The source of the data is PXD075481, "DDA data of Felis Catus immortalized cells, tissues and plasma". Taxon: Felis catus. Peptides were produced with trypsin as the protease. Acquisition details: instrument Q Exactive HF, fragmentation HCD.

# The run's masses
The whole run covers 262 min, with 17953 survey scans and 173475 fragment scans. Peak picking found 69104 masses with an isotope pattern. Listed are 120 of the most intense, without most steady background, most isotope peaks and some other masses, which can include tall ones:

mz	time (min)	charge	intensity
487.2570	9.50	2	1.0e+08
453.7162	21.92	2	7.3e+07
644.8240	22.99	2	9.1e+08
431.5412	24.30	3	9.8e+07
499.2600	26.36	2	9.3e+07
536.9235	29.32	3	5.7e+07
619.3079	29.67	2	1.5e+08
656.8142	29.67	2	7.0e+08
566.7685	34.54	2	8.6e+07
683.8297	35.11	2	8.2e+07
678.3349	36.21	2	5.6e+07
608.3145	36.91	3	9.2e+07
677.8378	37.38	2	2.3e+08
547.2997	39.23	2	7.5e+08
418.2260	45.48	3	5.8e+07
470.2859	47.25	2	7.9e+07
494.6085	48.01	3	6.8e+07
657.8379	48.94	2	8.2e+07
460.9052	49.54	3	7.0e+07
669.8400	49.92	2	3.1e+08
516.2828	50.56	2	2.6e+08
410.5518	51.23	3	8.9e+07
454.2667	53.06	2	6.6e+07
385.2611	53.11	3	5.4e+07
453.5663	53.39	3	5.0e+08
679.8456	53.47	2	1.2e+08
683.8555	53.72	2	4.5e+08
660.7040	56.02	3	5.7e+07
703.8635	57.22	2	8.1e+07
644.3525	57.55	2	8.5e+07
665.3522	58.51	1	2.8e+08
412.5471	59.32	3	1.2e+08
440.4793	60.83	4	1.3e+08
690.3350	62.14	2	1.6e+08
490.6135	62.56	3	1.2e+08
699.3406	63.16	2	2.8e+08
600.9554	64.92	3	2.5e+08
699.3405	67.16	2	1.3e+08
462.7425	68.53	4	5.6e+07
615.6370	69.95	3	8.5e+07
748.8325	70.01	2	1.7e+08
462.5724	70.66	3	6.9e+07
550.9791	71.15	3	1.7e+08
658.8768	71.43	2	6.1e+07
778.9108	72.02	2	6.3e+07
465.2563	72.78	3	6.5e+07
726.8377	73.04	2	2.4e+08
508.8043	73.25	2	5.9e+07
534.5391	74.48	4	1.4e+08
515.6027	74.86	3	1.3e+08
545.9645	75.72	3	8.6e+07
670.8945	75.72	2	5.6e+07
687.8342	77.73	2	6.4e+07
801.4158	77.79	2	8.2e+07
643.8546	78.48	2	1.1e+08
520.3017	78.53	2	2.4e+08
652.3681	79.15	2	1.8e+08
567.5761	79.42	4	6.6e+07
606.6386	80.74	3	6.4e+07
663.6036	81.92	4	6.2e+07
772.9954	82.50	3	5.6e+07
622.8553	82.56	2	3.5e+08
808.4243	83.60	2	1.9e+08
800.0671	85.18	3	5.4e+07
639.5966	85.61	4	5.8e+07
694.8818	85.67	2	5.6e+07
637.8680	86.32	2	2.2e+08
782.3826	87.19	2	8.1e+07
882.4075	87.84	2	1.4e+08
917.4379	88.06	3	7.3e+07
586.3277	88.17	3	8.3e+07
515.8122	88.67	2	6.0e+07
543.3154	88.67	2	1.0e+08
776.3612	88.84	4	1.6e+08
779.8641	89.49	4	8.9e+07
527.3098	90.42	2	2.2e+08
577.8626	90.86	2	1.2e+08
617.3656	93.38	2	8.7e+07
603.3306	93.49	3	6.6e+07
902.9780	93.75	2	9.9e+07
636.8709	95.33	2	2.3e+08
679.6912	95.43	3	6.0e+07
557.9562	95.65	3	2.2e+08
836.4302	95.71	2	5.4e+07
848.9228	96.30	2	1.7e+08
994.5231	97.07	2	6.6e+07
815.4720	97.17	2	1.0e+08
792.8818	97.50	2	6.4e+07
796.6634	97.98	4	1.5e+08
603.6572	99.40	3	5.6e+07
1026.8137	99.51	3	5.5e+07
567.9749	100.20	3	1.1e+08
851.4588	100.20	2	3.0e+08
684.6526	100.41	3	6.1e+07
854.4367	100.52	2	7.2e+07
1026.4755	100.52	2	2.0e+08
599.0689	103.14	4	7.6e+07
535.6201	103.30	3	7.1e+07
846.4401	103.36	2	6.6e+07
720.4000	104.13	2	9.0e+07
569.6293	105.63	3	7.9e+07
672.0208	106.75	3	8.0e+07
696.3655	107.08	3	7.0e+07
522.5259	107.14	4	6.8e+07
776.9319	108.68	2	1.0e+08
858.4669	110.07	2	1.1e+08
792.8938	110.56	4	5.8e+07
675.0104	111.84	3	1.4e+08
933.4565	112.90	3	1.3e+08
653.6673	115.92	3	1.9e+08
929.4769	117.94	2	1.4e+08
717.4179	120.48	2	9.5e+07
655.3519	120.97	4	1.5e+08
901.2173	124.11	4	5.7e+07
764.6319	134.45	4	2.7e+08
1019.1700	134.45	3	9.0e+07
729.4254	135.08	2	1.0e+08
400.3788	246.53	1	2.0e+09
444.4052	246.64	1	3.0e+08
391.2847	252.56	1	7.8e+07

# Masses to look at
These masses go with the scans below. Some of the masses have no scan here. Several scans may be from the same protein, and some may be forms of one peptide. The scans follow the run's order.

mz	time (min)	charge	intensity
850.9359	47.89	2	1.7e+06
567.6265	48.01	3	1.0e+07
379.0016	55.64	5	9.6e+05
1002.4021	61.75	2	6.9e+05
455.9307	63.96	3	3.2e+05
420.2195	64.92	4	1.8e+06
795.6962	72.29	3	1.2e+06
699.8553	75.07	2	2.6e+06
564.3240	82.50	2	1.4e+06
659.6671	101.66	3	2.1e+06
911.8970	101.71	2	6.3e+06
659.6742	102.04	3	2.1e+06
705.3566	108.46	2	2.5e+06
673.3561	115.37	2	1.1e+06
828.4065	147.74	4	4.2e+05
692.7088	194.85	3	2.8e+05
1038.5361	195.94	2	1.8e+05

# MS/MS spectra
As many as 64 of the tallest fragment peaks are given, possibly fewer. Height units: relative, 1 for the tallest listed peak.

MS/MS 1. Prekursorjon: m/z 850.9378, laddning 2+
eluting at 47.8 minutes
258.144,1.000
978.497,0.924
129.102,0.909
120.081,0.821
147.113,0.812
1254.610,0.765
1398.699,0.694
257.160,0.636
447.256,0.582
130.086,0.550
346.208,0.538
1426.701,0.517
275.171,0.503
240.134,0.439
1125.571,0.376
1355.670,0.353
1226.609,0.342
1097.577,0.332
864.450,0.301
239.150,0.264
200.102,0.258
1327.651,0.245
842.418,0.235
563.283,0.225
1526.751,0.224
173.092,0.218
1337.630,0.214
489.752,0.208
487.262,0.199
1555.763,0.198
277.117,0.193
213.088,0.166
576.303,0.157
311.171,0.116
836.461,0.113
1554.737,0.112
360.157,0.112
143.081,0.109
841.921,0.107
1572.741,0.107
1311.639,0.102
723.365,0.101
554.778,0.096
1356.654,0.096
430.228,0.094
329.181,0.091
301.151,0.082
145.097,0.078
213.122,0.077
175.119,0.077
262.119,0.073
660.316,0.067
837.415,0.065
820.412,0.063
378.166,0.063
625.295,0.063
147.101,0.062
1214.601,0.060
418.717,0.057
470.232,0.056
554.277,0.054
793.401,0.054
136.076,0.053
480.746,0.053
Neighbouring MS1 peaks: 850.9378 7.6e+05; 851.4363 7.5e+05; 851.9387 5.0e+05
Marked peaks: 147.113 (y1+), 275.171 (y2+), 346.208 (y3+), 447.256 (y4+), 576.303 (y5+), 723.365 (y6+), 837.415 (y7+), 1214.601 (y10+), 143.081 (b2+), 487.262 (b5+), 864.450 (b8+), 978.497 (b9+), 489.752 (b9++), 1125.571 (b10+), 563.283 (b10++), 1254.610 (b11+), 1355.670 (b12+), 1426.701 (b13+), 1554.737 (b14+), 129.102 (y1-H2O+), 130.086 (y1-NH3+), 257.160 (y2-H2O+), 258.144 (y2-NH3+), 329.181 (y3-NH3+), 430.228 (y4-NH3+), 470.232 (b5-NH3+), 480.746 (b9-H2O++), 554.277 (b10-H2O++), 554.778 (b10-NH3++), 1337.630 (b12-H2O+), 836.461 (a8+), 1097.577 (a10+), 1226.609 (a11+), 1398.699 (a13+), 1526.751 (a14+), 841.921 (prec-H2O++), 842.418 (prec-NH3++), 145.097 (int AT-CO), 173.092 (int AT), 200.102 (int AQ), 262.119 (int NF), 277.117 (int FE), 301.151 (int TAQ), 360.157 (int FET-H2O), 378.166 (int FET), 120.081 (Imm-F), 136.076 (Imm-Y)
Sequences that fit:
  AATSRYTLNFETAQK	99%

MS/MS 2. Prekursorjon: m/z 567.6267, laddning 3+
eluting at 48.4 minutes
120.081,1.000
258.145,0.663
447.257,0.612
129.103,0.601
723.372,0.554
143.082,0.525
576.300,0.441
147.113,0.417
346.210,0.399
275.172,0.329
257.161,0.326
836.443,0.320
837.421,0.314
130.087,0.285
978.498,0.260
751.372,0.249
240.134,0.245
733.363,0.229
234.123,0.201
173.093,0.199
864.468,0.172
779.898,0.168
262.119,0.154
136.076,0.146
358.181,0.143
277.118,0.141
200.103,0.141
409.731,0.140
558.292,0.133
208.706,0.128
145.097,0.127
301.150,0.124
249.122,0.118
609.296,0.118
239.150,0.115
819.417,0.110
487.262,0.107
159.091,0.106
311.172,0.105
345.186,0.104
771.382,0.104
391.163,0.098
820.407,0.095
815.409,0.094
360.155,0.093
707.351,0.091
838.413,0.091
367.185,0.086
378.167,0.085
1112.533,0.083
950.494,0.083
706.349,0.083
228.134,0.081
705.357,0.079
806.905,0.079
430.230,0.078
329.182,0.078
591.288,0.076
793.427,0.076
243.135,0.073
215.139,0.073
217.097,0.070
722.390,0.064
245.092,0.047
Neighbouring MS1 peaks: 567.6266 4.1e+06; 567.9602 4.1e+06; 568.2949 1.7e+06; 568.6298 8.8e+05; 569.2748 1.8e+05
The same neutral mass as scan 1, at another charge. The peaks in common include scan 1's b9+, y1+, y2+, y3+, y4+, y5+, y6+ and y7+.
Marked peaks: 147.113 (y1+), 275.172 (y2+), 346.210 (y3+), 447.257 (y4+), 576.300 (y5+), 723.372 (y6+), 837.421 (y7+), 950.494 (y8+), 779.898 (y13++), 815.409 (y14++), 143.082 (b2+), 487.262 (b5+), 751.372 (b7+), 864.468 (b8+), 978.498 (b9+), 129.103 (y1-H2O+), 130.087 (y1-NH3+), 257.161 (y2-H2O+), 258.145 (y2-NH3+), 329.182 (y3-NH3+), 430.230 (y4-NH3+), 558.292 (y5-H2O+), 705.357 (y6-H2O+), 706.349 (y6-NH3+), 771.382 (y13-NH3++), 806.905 (y14-NH3++), 733.363 (b7-H2O+), 367.185 (b7-H2O++), 145.097 (int AT-CO), 173.093 (int AT), 200.103 (int AQ), 215.139 (int TL), 228.134 (int LN), 234.123 (int NF-CO), 249.122 (int FE-CO), 262.119 (int NF), 277.118 (int FE), 301.150 (int TAQ), 360.155 (int FET-H2O), 378.167 (int FET), 391.163 (int NFE), 120.081 (Imm-F), 136.076 (Imm-Y)
Sequences that fit:
  AATSRYTLNFETAQK	99%

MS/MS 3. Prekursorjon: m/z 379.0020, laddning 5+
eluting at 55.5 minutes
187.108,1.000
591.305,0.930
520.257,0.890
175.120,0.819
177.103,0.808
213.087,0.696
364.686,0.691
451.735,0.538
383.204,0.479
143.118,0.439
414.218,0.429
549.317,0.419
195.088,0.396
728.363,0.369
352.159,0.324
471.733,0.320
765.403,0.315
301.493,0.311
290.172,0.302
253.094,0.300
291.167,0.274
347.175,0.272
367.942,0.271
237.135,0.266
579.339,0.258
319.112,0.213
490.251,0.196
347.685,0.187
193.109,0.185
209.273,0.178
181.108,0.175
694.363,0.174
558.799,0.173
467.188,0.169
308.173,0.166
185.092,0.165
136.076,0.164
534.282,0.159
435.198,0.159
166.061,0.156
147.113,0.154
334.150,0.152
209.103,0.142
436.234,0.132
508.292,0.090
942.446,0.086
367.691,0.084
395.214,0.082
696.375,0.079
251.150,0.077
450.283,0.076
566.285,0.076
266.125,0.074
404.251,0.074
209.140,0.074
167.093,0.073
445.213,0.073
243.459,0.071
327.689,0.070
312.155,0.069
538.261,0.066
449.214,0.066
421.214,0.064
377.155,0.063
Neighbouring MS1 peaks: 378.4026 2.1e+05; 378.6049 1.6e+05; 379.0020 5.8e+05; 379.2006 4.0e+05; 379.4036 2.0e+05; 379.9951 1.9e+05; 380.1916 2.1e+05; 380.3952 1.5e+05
Marked peaks: 175.120 (y1+), 534.282 (y4+), 591.305 (y5+), 728.363 (y6+), 364.686 (y6++), 243.459 (y6+++), 414.218 (y7++), 471.733 (y8++), 520.257 (y9++), 347.175 (y9+++), 177.103 (a2+), 266.125 (int HGA), 308.173 (int GHI), 312.155 (int VPD), 352.159 (int DVH), 449.214 (int PDVH)
Sequences that fit:
  GFGHIGIAVPDVHGAC(+57.02)KR	90%

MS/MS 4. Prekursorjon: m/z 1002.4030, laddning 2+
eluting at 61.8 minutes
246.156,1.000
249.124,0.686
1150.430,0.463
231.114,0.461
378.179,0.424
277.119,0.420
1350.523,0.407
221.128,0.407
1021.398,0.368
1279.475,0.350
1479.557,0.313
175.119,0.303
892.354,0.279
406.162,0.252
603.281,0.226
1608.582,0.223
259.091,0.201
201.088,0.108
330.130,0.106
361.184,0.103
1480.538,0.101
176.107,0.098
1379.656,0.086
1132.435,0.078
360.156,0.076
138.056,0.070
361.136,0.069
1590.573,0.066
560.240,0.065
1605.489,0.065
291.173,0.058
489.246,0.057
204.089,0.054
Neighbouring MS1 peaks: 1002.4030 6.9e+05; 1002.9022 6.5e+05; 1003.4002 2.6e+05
Marked peaks: 175.119 (y1+), 246.156 (y2+), 361.184 (y3+), 489.246 (y4+), 603.281 (y5+), 892.354 (y7+), 1021.398 (y8+), 1150.430 (y9+), 1279.475 (y10+), 1350.523 (y11+), 1479.557 (y12+), 1608.582 (y13+), 249.124 (b2+), 1132.435 (y9-H2O+), 1590.573 (y13-H2O+), 231.114 (b2-H2O+), 378.179 (b3-H2O+), 221.128 (a2+), 201.088 (int EA), 259.091 (int EE), 277.119 (int FE), 330.130 (int EEA), 406.162 (int FEE)
Sequences that fit:
  FTFEEAEEEC(+57.02)ENQDAR	99%

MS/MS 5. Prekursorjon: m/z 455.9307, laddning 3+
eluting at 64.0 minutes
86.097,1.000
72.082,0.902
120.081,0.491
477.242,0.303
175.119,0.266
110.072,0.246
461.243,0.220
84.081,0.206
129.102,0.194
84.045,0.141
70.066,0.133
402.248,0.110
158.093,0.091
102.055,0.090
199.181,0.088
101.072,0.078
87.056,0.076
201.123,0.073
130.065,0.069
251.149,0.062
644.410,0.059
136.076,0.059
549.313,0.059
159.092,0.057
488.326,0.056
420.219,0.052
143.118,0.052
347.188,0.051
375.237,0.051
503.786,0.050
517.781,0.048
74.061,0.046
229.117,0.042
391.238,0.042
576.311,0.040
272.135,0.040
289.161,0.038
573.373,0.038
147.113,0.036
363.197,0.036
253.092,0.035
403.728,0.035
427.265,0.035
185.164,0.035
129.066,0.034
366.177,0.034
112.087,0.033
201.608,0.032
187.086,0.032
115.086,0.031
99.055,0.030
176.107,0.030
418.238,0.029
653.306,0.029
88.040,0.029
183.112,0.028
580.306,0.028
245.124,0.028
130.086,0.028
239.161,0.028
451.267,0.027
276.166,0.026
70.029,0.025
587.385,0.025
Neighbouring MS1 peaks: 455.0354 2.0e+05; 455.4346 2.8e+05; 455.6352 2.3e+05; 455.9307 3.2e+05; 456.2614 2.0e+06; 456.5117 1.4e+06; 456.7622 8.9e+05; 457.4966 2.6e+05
Marked peaks: 175.119 (y1+), 375.237 (y3+), 488.326 (y4+), 587.385 (y5+), 251.149 (b2+), 451.267 (b4+), 580.306 (b5+), 158.093 (y1-NH3+), 245.124 (y2-NH3+), 549.313 (y10-H2O++), 183.112 (int TV-H2O), 201.123 (int TV), 229.117 (int VE), 72.082 (Imm-V), 74.061 (Imm-T), 84.045 (Imm-E-H2O), 86.097 (Imm-L/I), 101.072 (Imm-Q), 102.055 (Imm-E), 110.072 (Imm-H), 112.087 (Imm-R-NH3)
Sequences that fit:
  HLTVEQAVLLSR	98%

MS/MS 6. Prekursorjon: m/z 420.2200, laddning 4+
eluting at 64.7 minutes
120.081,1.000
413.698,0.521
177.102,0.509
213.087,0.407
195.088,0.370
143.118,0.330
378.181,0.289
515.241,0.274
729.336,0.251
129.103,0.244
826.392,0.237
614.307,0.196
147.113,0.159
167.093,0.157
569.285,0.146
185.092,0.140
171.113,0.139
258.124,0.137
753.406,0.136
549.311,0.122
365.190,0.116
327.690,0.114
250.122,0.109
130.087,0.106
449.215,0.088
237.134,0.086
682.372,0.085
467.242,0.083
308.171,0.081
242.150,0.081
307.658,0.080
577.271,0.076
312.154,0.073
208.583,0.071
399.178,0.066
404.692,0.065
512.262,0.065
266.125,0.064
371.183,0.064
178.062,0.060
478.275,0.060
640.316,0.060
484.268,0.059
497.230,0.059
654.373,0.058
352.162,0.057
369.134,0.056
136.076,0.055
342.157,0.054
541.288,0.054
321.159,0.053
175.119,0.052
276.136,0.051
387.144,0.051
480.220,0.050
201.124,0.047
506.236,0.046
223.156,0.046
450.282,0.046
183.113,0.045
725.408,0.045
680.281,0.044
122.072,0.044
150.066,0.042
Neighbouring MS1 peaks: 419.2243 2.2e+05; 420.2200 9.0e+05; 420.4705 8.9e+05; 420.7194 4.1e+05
Relative to scan 3, this peptide measures about 213.12 Da lighter. Moved by the same mass, divided by the ion's charge: that scan's y4+ to 321.159 (y3+ here), y5+ to 378.181 (y4+ here), y6+ to 515.241 (y5+ here), y6++ to 258.124 (y5++ here), y7++ to 307.658 (y6++ here).
Marked peaks: 147.113 (y1+), 250.122 (y2+), 321.159 (y3+), 378.181 (y4+), 515.241 (y5+), 258.124 (y5++), 614.307 (y6+), 307.658 (y6++), 729.336 (y7+), 826.392 (y8+), 413.698 (y8++), 276.136 (y8+++), 399.178 (b4+), 512.262 (b5+), 569.285 (b6+), 682.372 (b7+), 753.406 (b8+), 129.103 (y1-H2O+), 130.087 (y1-NH3+), 404.692 (y8-H2O++), 177.102 (a2+), 371.183 (a4+), 484.268 (a5+), 541.288 (a6+), 654.373 (a7+), 725.408 (a8+), 143.118 (int IG-CO), 167.093 (int GH-CO), 171.113 (int IG), 185.092 (int PD-CO), 195.088 (int GH), 213.087 (int PD), 237.134 (int VH), 242.150 (int GIA), 266.125 (int HGA), 308.171 (int GHI), 312.154 (int VPD), 342.157 (int FGH), 352.162 (int DVH), 369.134 (int HGAC), 449.215 (int PDVH), 506.236 (int PDVHG), 577.271 (int PDVHGA), 120.081 (Imm-F)
Sequences that fit:
  GFGHIGIAVPDVHGACK	99%

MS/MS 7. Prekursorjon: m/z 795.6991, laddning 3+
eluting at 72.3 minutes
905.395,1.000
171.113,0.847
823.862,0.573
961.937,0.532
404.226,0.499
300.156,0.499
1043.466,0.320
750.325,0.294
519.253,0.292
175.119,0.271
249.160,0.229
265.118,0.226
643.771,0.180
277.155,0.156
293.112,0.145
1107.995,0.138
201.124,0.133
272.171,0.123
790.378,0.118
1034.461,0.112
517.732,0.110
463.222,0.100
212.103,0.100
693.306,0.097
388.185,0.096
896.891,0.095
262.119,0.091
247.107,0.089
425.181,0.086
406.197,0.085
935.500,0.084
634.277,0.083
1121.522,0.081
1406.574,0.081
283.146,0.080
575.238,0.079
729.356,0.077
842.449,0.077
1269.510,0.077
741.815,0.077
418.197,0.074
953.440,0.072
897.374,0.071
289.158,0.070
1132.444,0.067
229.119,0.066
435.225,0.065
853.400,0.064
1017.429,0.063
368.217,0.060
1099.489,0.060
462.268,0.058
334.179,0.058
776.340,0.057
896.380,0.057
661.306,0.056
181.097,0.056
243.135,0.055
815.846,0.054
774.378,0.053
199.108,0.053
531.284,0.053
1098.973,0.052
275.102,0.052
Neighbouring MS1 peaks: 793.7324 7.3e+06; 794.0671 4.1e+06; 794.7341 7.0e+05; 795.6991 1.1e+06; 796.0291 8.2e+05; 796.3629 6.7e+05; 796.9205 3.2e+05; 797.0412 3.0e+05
Marked peaks: 175.119 (y1+), 404.226 (y3+), 519.253 (y4+), 634.277 (y5+), 790.378 (y6+), 1034.461 (y8+), 517.732 (y8++), 575.238 (y9++), 643.771 (y10++), 693.306 (y11++), 750.325 (y12++), 823.862 (y13++), 961.937 (y15++), 1043.466 (y16++), 1107.995 (y17++), 171.113 (b2+), 300.156 (b3+), 463.222 (b4+), 1017.429 (y8-NH3+), 1132.444 (y9-NH3+), 1269.510 (y10-NH3+), 741.815 (y12-NH3++), 896.380 (y14-H2O++), 896.891 (y14-NH3++), 1098.973 (y17-H2O++), 435.225 (a4+), 243.135 (int LE), 249.160 (int YL-CO), 262.119 (int FN), 265.118 (int EY-CO), 275.102 (int EY-H2O), 277.155 (int YL), 293.112 (int EY), 388.185 (int LEY-H2O), 406.197 (int LEY), 425.181 (int YFN)
Sequences that fit:
  GLEYLYFNVHDEDRDDQTR	98%

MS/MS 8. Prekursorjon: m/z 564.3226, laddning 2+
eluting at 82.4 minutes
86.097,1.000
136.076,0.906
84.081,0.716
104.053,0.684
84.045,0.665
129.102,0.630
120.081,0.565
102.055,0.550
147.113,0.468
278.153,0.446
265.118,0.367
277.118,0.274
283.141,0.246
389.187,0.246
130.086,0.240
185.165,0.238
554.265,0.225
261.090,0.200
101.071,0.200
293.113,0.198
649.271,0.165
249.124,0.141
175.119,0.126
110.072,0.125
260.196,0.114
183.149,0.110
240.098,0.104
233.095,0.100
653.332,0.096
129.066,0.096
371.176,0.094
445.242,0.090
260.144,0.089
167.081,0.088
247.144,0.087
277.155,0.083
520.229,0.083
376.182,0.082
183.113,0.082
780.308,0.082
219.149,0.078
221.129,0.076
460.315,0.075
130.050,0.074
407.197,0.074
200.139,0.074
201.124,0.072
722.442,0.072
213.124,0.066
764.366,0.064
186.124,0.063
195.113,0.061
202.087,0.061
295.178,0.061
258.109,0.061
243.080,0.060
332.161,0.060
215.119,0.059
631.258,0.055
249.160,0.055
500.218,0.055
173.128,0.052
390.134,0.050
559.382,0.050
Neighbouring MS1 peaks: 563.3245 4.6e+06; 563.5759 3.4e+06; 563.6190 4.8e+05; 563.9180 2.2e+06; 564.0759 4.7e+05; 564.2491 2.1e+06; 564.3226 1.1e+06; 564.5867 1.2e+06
Marked peaks: 147.113 (y1+), 260.196 (y2+), 460.315 (y4+), 559.382 (y5+), 722.442 (y6+), 293.113 (b2+), 129.102 (y1-H2O+), 130.086 (y1-NH3+), 265.118 (a2+), 84.045 (Imm-E-H2O), 84.081 (Imm-K-NH3), 86.097 (Imm-L/I), 102.055 (Imm-E), 136.076 (Imm-Y)
Sequences that fit:
  YEIYVSILK	99%
Apparently also in the isolation window: KMEMEMEQVFEMK (3+, m/z 563.92): 260.144 (b2+), 278.153 (y2+), 389.187 (b3+), 407.197 (y3+), 520.229 (b4+), 554.265 (y4+), 649.271 (b5+), 653.332 (y5+), 780.308 (b6+)

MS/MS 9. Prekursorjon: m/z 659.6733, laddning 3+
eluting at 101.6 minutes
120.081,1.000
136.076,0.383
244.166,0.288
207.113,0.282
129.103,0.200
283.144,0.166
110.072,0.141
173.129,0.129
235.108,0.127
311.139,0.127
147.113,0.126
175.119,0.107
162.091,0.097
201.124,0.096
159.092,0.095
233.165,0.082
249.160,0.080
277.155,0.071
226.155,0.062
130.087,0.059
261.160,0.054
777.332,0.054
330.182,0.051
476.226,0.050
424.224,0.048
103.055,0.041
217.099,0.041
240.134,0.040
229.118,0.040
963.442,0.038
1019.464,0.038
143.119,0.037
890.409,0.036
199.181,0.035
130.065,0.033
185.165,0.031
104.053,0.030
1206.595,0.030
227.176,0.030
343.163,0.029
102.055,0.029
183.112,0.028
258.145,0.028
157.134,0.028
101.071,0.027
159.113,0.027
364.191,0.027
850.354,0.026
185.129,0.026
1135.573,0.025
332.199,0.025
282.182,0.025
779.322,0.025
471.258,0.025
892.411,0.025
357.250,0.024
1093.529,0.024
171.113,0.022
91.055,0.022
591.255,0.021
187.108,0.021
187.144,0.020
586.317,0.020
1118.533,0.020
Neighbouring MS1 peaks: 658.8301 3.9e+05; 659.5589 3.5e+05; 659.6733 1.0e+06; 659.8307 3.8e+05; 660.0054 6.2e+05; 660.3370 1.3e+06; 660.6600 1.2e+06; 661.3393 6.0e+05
Marked peaks: 147.113 (y1+), 244.166 (y2+), 357.250 (y3+), 586.317 (y5+), 1135.573 (y9+), 1206.595 (y10+), 235.108 (b2+), 129.103 (y1-H2O+), 130.087 (y1-NH3+), 226.155 (y2-H2O+), 1118.533 (y9-NH3+), 217.099 (b2-H2O+), 330.182 (b3-H2O+), 207.113 (a2+), 157.134 (int LA-CO), 173.129 (int SI-CO), 183.112 (int SI-H2O), 185.129 (int LA), 201.124 (int SI), 229.118 (int DI), 233.165 (int FL-CO), 240.134 (int EK-H2O), 249.160 (int IY-CO), 258.145 (int EK), 261.160 (int FL), 277.155 (int IY), 283.144 (int YF-CO), 311.139 (int YF), 332.199 (int FLA), 343.163 (int NDI), 424.224 (int IYF), 471.258 (int KNDI), 102.055 (Imm-E), 120.081 (Imm-F), 136.076 (Imm-Y)
Sequences that fit:
  FSIYFLAYEEKNDIPK	90%

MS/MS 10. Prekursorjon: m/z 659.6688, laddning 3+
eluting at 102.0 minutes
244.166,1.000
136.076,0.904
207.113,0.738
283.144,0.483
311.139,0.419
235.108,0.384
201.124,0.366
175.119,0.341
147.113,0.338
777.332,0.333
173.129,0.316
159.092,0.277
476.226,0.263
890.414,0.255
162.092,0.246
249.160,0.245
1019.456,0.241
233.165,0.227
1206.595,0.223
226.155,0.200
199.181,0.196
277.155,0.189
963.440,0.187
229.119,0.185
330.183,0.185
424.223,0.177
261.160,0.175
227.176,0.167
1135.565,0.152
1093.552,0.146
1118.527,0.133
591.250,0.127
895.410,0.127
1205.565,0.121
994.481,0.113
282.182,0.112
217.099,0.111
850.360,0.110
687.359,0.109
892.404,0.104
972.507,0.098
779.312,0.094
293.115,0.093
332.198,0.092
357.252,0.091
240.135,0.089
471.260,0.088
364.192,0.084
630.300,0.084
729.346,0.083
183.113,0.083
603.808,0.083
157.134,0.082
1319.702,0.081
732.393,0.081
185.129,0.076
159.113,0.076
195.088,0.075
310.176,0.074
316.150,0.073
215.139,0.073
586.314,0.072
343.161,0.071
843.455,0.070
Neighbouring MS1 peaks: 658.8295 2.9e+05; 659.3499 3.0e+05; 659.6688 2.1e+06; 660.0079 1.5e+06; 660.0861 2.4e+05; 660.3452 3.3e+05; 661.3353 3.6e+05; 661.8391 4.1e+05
The same precursor as scan 9 and at about the same time. The peaks in common include that scan's b2+, y1+, y2+, y3+, y5+, y9+ and y10+.
Marked peaks: 147.113 (y1+), 244.166 (y2+), 357.252 (y3+), 586.314 (y5+), 843.455 (y7+), 972.507 (y8+), 1135.565 (y9+), 1206.595 (y10+), 603.808 (y10++), 1319.702 (y11+), 235.108 (b2+), 226.155 (y2-H2O+), 1118.527 (y9-NH3+), 217.099 (b2-H2O+), 330.183 (b3-H2O+), 207.113 (a2+), 332.198 (int FLA), 343.161 (int NDI), 424.223 (int IYF), 471.260 (int KNDI), 136.076 (Imm-Y)
Sequences that fit:
  FSIYFLAYEEKNDIPK	99%
Apparently also in the isolation window: LSVEIWDWDR (2+, m/z 659.83): 175.119 (y1+), 201.124 (b2+), 476.226 (y3+), 591.250 (y4+), 777.332 (y5+), 890.414 (y6+), 1019.456 (y7+), 1205.565 (y9+)

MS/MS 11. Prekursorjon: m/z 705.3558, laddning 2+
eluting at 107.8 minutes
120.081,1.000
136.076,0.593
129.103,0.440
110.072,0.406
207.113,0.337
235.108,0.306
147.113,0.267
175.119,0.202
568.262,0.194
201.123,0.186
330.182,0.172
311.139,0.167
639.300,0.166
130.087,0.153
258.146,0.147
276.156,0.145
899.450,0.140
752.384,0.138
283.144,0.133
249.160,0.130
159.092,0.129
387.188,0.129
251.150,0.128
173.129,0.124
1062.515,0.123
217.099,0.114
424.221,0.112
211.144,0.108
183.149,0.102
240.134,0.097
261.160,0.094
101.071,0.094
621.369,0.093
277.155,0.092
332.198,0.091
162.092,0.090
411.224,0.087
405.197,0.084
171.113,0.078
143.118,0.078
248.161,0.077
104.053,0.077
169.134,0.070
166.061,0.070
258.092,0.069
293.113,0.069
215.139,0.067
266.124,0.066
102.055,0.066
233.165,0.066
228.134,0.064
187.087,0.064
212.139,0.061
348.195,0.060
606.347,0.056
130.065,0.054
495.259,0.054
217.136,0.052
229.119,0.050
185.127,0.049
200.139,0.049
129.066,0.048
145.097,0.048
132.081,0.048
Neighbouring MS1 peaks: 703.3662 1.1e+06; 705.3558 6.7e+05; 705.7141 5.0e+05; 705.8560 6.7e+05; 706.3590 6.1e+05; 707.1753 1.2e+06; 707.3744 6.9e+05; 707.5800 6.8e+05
Compared with scan 10, the neutral mass is about 567.29 Da lighter. Shared peaks include scan 10's b2+ and y1+. Shifted by that mass: that scan's y10+ to 639.300 (y5+ here).
Marked peaks: 147.113 (y1+), 276.156 (y2+), 405.197 (y3+), 568.262 (y4+), 639.300 (y5+), 752.384 (y6+), 899.450 (y7+), 1062.515 (y8+), 235.108 (b2+), 348.195 (b3+), 129.103 (y1-H2O+), 130.087 (y1-NH3+), 258.146 (y2-H2O+), 387.188 (y3-H2O+), 217.099 (b2-H2O+), 330.182 (b3-H2O+), 207.113 (a2+), 173.129 (int SI-CO), 185.127 (int LA), 201.123 (int SI), 233.165 (int FL-CO), 249.160 (int IY-CO), 261.160 (int FL), 277.155 (int IY), 283.144 (int YF-CO), 293.113 (int YE), 311.139 (int YF), 332.198 (int FLA), 424.221 (int IYF), 495.259 (int YFLA), 102.055 (Imm-E), 120.081 (Imm-F), 136.076 (Imm-Y)
Sequences that fit:
  FSIYFLAYEEK	99%

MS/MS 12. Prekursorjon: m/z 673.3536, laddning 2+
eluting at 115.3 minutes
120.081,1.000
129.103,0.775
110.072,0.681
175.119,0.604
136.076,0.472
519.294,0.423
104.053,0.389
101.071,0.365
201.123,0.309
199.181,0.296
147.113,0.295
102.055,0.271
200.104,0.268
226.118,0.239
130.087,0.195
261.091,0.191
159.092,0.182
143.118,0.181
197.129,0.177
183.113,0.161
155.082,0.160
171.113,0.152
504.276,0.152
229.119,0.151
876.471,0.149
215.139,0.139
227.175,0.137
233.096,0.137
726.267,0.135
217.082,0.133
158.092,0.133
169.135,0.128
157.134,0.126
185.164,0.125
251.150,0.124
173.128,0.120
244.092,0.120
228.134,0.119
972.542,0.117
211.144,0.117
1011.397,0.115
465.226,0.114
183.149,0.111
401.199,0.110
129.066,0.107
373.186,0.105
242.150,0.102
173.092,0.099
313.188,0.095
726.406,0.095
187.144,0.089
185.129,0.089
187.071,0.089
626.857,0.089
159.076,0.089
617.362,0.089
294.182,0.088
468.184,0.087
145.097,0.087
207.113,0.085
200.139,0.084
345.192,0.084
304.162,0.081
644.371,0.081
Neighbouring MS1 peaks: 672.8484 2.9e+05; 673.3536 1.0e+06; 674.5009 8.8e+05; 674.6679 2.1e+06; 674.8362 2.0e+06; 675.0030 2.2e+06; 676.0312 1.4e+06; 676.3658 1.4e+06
Marked peaks: 175.119 (y1+), 644.371 (y5+), 972.542 (y8+), 261.091 (b2+), 158.092 (y1-NH3+), 233.096 (a2+), 101.071 (Imm-Q), 102.055 (Imm-E), 104.053 (Imm-M)
Sequences that fit:
  MELSQLLNEIR	60%
  anything else	40%

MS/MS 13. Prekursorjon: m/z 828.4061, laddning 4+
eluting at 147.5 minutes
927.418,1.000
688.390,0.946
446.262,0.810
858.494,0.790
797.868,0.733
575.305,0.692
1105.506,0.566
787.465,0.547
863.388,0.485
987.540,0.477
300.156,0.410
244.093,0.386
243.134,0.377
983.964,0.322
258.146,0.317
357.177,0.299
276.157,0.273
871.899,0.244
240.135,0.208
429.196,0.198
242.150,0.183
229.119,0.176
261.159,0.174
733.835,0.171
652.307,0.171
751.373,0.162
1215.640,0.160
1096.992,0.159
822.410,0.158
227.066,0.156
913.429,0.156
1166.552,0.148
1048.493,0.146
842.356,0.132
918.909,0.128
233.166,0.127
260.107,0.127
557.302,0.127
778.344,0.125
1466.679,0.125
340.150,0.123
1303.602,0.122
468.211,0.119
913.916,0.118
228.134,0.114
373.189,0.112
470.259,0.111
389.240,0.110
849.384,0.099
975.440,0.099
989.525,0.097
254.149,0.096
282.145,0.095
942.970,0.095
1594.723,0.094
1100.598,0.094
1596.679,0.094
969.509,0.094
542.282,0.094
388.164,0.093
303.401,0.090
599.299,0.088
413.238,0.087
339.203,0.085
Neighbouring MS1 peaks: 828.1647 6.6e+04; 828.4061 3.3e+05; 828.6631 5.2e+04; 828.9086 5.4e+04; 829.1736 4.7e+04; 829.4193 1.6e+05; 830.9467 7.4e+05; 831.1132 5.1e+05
Marked peaks: 276.157 (y2+), 389.240 (y3+), 446.262 (y4+), 575.305 (y5+), 688.390 (y6+), 787.465 (y7+), 858.494 (y8+), 987.540 (y9+), 1215.640 (y11+), 300.156 (b3+), 751.373 (b7+), 822.410 (b8+), 1166.552 (b11+), 1303.602 (b12+), 652.307 (b12++), 1466.679 (b13+), 733.835 (b13++), 1594.723 (b14+), 797.868 (b14++), 863.388 (b15++), 927.418 (b16++), 983.964 (b17++), 1105.506 (b19++), 258.146 (y2-H2O+), 557.302 (y5-H2O+), 282.145 (b3-H2O+), 918.909 (b16-NH3++), 975.440 (b17-NH3++), 1096.992 (b19-NH3++), 229.119 (int DL), 242.150 (int QL), 243.134 (int LE), 244.093 (int EN), 260.107 (int QM), 357.177 (int LEN), 373.189 (int MQL), 388.164 (int QMQ), 413.238 (int LEAV), 429.196 (int DLEA), 470.259 (int LQDL)
Sequences that fit:
  GLENSLHASEQHYQMQLQDLEAVIEGLEK isolated at M+1	95%

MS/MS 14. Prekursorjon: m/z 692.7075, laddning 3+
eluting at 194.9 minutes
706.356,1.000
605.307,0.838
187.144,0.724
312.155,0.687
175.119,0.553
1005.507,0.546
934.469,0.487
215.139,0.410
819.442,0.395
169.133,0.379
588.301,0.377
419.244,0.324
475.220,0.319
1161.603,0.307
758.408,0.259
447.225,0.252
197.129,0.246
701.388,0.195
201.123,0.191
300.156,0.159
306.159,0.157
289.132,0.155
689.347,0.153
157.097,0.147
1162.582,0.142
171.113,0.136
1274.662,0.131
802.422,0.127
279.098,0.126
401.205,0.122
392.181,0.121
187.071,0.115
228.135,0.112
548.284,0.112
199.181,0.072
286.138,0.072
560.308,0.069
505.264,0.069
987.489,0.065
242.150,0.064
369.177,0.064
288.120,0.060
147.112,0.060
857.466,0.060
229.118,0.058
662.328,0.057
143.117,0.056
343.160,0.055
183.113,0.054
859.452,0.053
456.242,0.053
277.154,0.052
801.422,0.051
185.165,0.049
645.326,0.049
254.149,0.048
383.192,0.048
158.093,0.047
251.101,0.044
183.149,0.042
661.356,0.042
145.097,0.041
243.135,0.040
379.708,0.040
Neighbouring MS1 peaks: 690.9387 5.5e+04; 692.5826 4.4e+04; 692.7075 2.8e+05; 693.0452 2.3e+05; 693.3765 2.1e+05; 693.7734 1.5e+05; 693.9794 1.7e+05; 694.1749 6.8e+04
Marked peaks: 175.119 (y1+), 306.159 (y2+), 419.244 (y3+), 548.284 (y4+), 605.307 (y5+), 706.356 (y6+), 819.442 (y7+), 934.469 (y8+), 1005.507 (y9+), 1161.603 (y11+), 1274.662 (y12+), 215.139 (b2+), 689.347 (b6+), 802.422 (b7+), 158.093 (y1-NH3+), 289.132 (y2-NH3+), 801.422 (y7-H2O+), 987.489 (y9-H2O+), 197.129 (b2-H2O+), 187.144 (a2+), 661.356 (a6+), 143.117 (int LG-CO), 157.097 (int GV), 171.113 (int LG), 187.071 (int AD), 201.123 (int DL-CO), 228.135 (int GVA), 229.118 (int DL), 243.135 (int EL), 251.101 (int DY-CO), 277.154 (int YL), 279.098 (int DY), 286.138 (int VAD), 288.120 (int TGE), 300.156 (int ADL), 312.155 (int PVD), 343.160 (int GVAD), 392.181 (int DYL), 401.205 (int ADLT), 475.220 (int PVDY), 505.264 (int DYLL), 588.301 (int PVDYL), 701.388 (int PVDYLL)
Sequences that fit:
  ITPVDYLLGVADLTGELMR	99%

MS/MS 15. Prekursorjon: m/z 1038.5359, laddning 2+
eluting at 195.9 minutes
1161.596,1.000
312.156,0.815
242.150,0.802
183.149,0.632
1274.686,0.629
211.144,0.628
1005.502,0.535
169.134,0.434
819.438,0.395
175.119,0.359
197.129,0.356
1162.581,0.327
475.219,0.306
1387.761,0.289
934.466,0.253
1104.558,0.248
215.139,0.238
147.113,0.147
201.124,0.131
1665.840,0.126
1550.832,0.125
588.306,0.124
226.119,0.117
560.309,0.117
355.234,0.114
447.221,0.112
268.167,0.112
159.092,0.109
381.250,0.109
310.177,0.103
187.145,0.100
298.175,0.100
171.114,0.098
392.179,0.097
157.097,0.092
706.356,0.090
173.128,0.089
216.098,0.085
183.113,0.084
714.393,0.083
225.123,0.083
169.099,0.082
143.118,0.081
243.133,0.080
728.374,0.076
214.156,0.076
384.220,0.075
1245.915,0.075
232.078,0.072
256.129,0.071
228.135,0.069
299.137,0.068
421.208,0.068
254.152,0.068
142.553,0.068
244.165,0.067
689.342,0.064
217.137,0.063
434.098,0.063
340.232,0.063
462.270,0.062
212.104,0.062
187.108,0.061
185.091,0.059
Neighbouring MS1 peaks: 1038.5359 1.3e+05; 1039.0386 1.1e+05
The same neutral mass as scan 14, in a different charge state. Shared peaks include scan 14's b6+, y1+, y6+, y7+, y8+, y9+, y11+ and y12+.
Marked peaks: 175.119 (y1+), 706.356 (y6+), 819.438 (y7+), 934.466 (y8+), 1005.502 (y9+), 1161.596 (y11+), 1274.686 (y12+), 1387.761 (y13+), 1550.832 (y14+), 1665.840 (y15+), 215.139 (b2+), 689.342 (b6+), 197.129 (b2-H2O+), 187.145 (a2+), 228.135 (int GVA), 298.175 (int TPV), 312.156 (int PVD), 392.179 (int DYL), 475.219 (int PVDY), 588.306 (int PVDYL)
Sequences that fit:
  ITPVDYLLGVADLTGELMR	90%

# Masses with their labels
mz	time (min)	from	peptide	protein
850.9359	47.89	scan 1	AATSRYTLNFETAQK	VCAN
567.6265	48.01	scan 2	AATSRYTLNFETAQK	VCAN
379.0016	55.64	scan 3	GFGHIGIAVPDVHGAC(+57.02)KR	GLO1
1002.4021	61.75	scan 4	FTFEEAEEEC(+57.02)ENQDAR	VCAN
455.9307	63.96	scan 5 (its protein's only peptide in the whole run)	HLTVEQAVLLSR	ATPAF2 (rests on one peptide)
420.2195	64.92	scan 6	GFGHIGIAVPDVHGACK	GLO1
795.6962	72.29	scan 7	GLEYLYFNVHDEDRDDQTR	DYNC1LI1
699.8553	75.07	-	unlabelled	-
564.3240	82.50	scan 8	YEIYVSILK	PSD3
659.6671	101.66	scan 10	FSIYFLAYEEKNDIPK	GLO1
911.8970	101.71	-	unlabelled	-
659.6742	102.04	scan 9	FSIYFLAYEEKNDIPK	GLO1
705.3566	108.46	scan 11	FSIYFLAYEEK	GLO1
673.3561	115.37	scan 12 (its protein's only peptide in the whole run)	MELSQLLNEIR (uncertain)	KRT222, if the peptide is right (rests on one peptide)
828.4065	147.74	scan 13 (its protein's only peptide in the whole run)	GLENSLHASEQHYQMQLQDLEAVIEGLEK isolated at M+1	KRT222 (rests on one peptide)
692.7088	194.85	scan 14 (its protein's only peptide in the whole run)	ITPVDYLLGVADLTGELMR	TSNAX (rests on one peptide)
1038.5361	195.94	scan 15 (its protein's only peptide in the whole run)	ITPVDYLLGVADLTGELMR	TSNAX (rests on one peptide)

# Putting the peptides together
- Scans 1, 2 and 4: 2 peptides of Versican core protein (VCAN, A0ABI7Z9G7). These scans cover residues 157-171 and 262-277 of its 3425 residues.
- Scans 3, 6, 9, 10 and 11: 4 peptides of Lactoylglutathione lyase (GLO1, A0ABI7ZTD3). These scans cover residues 68-83 and 124-141 of its 184 residues.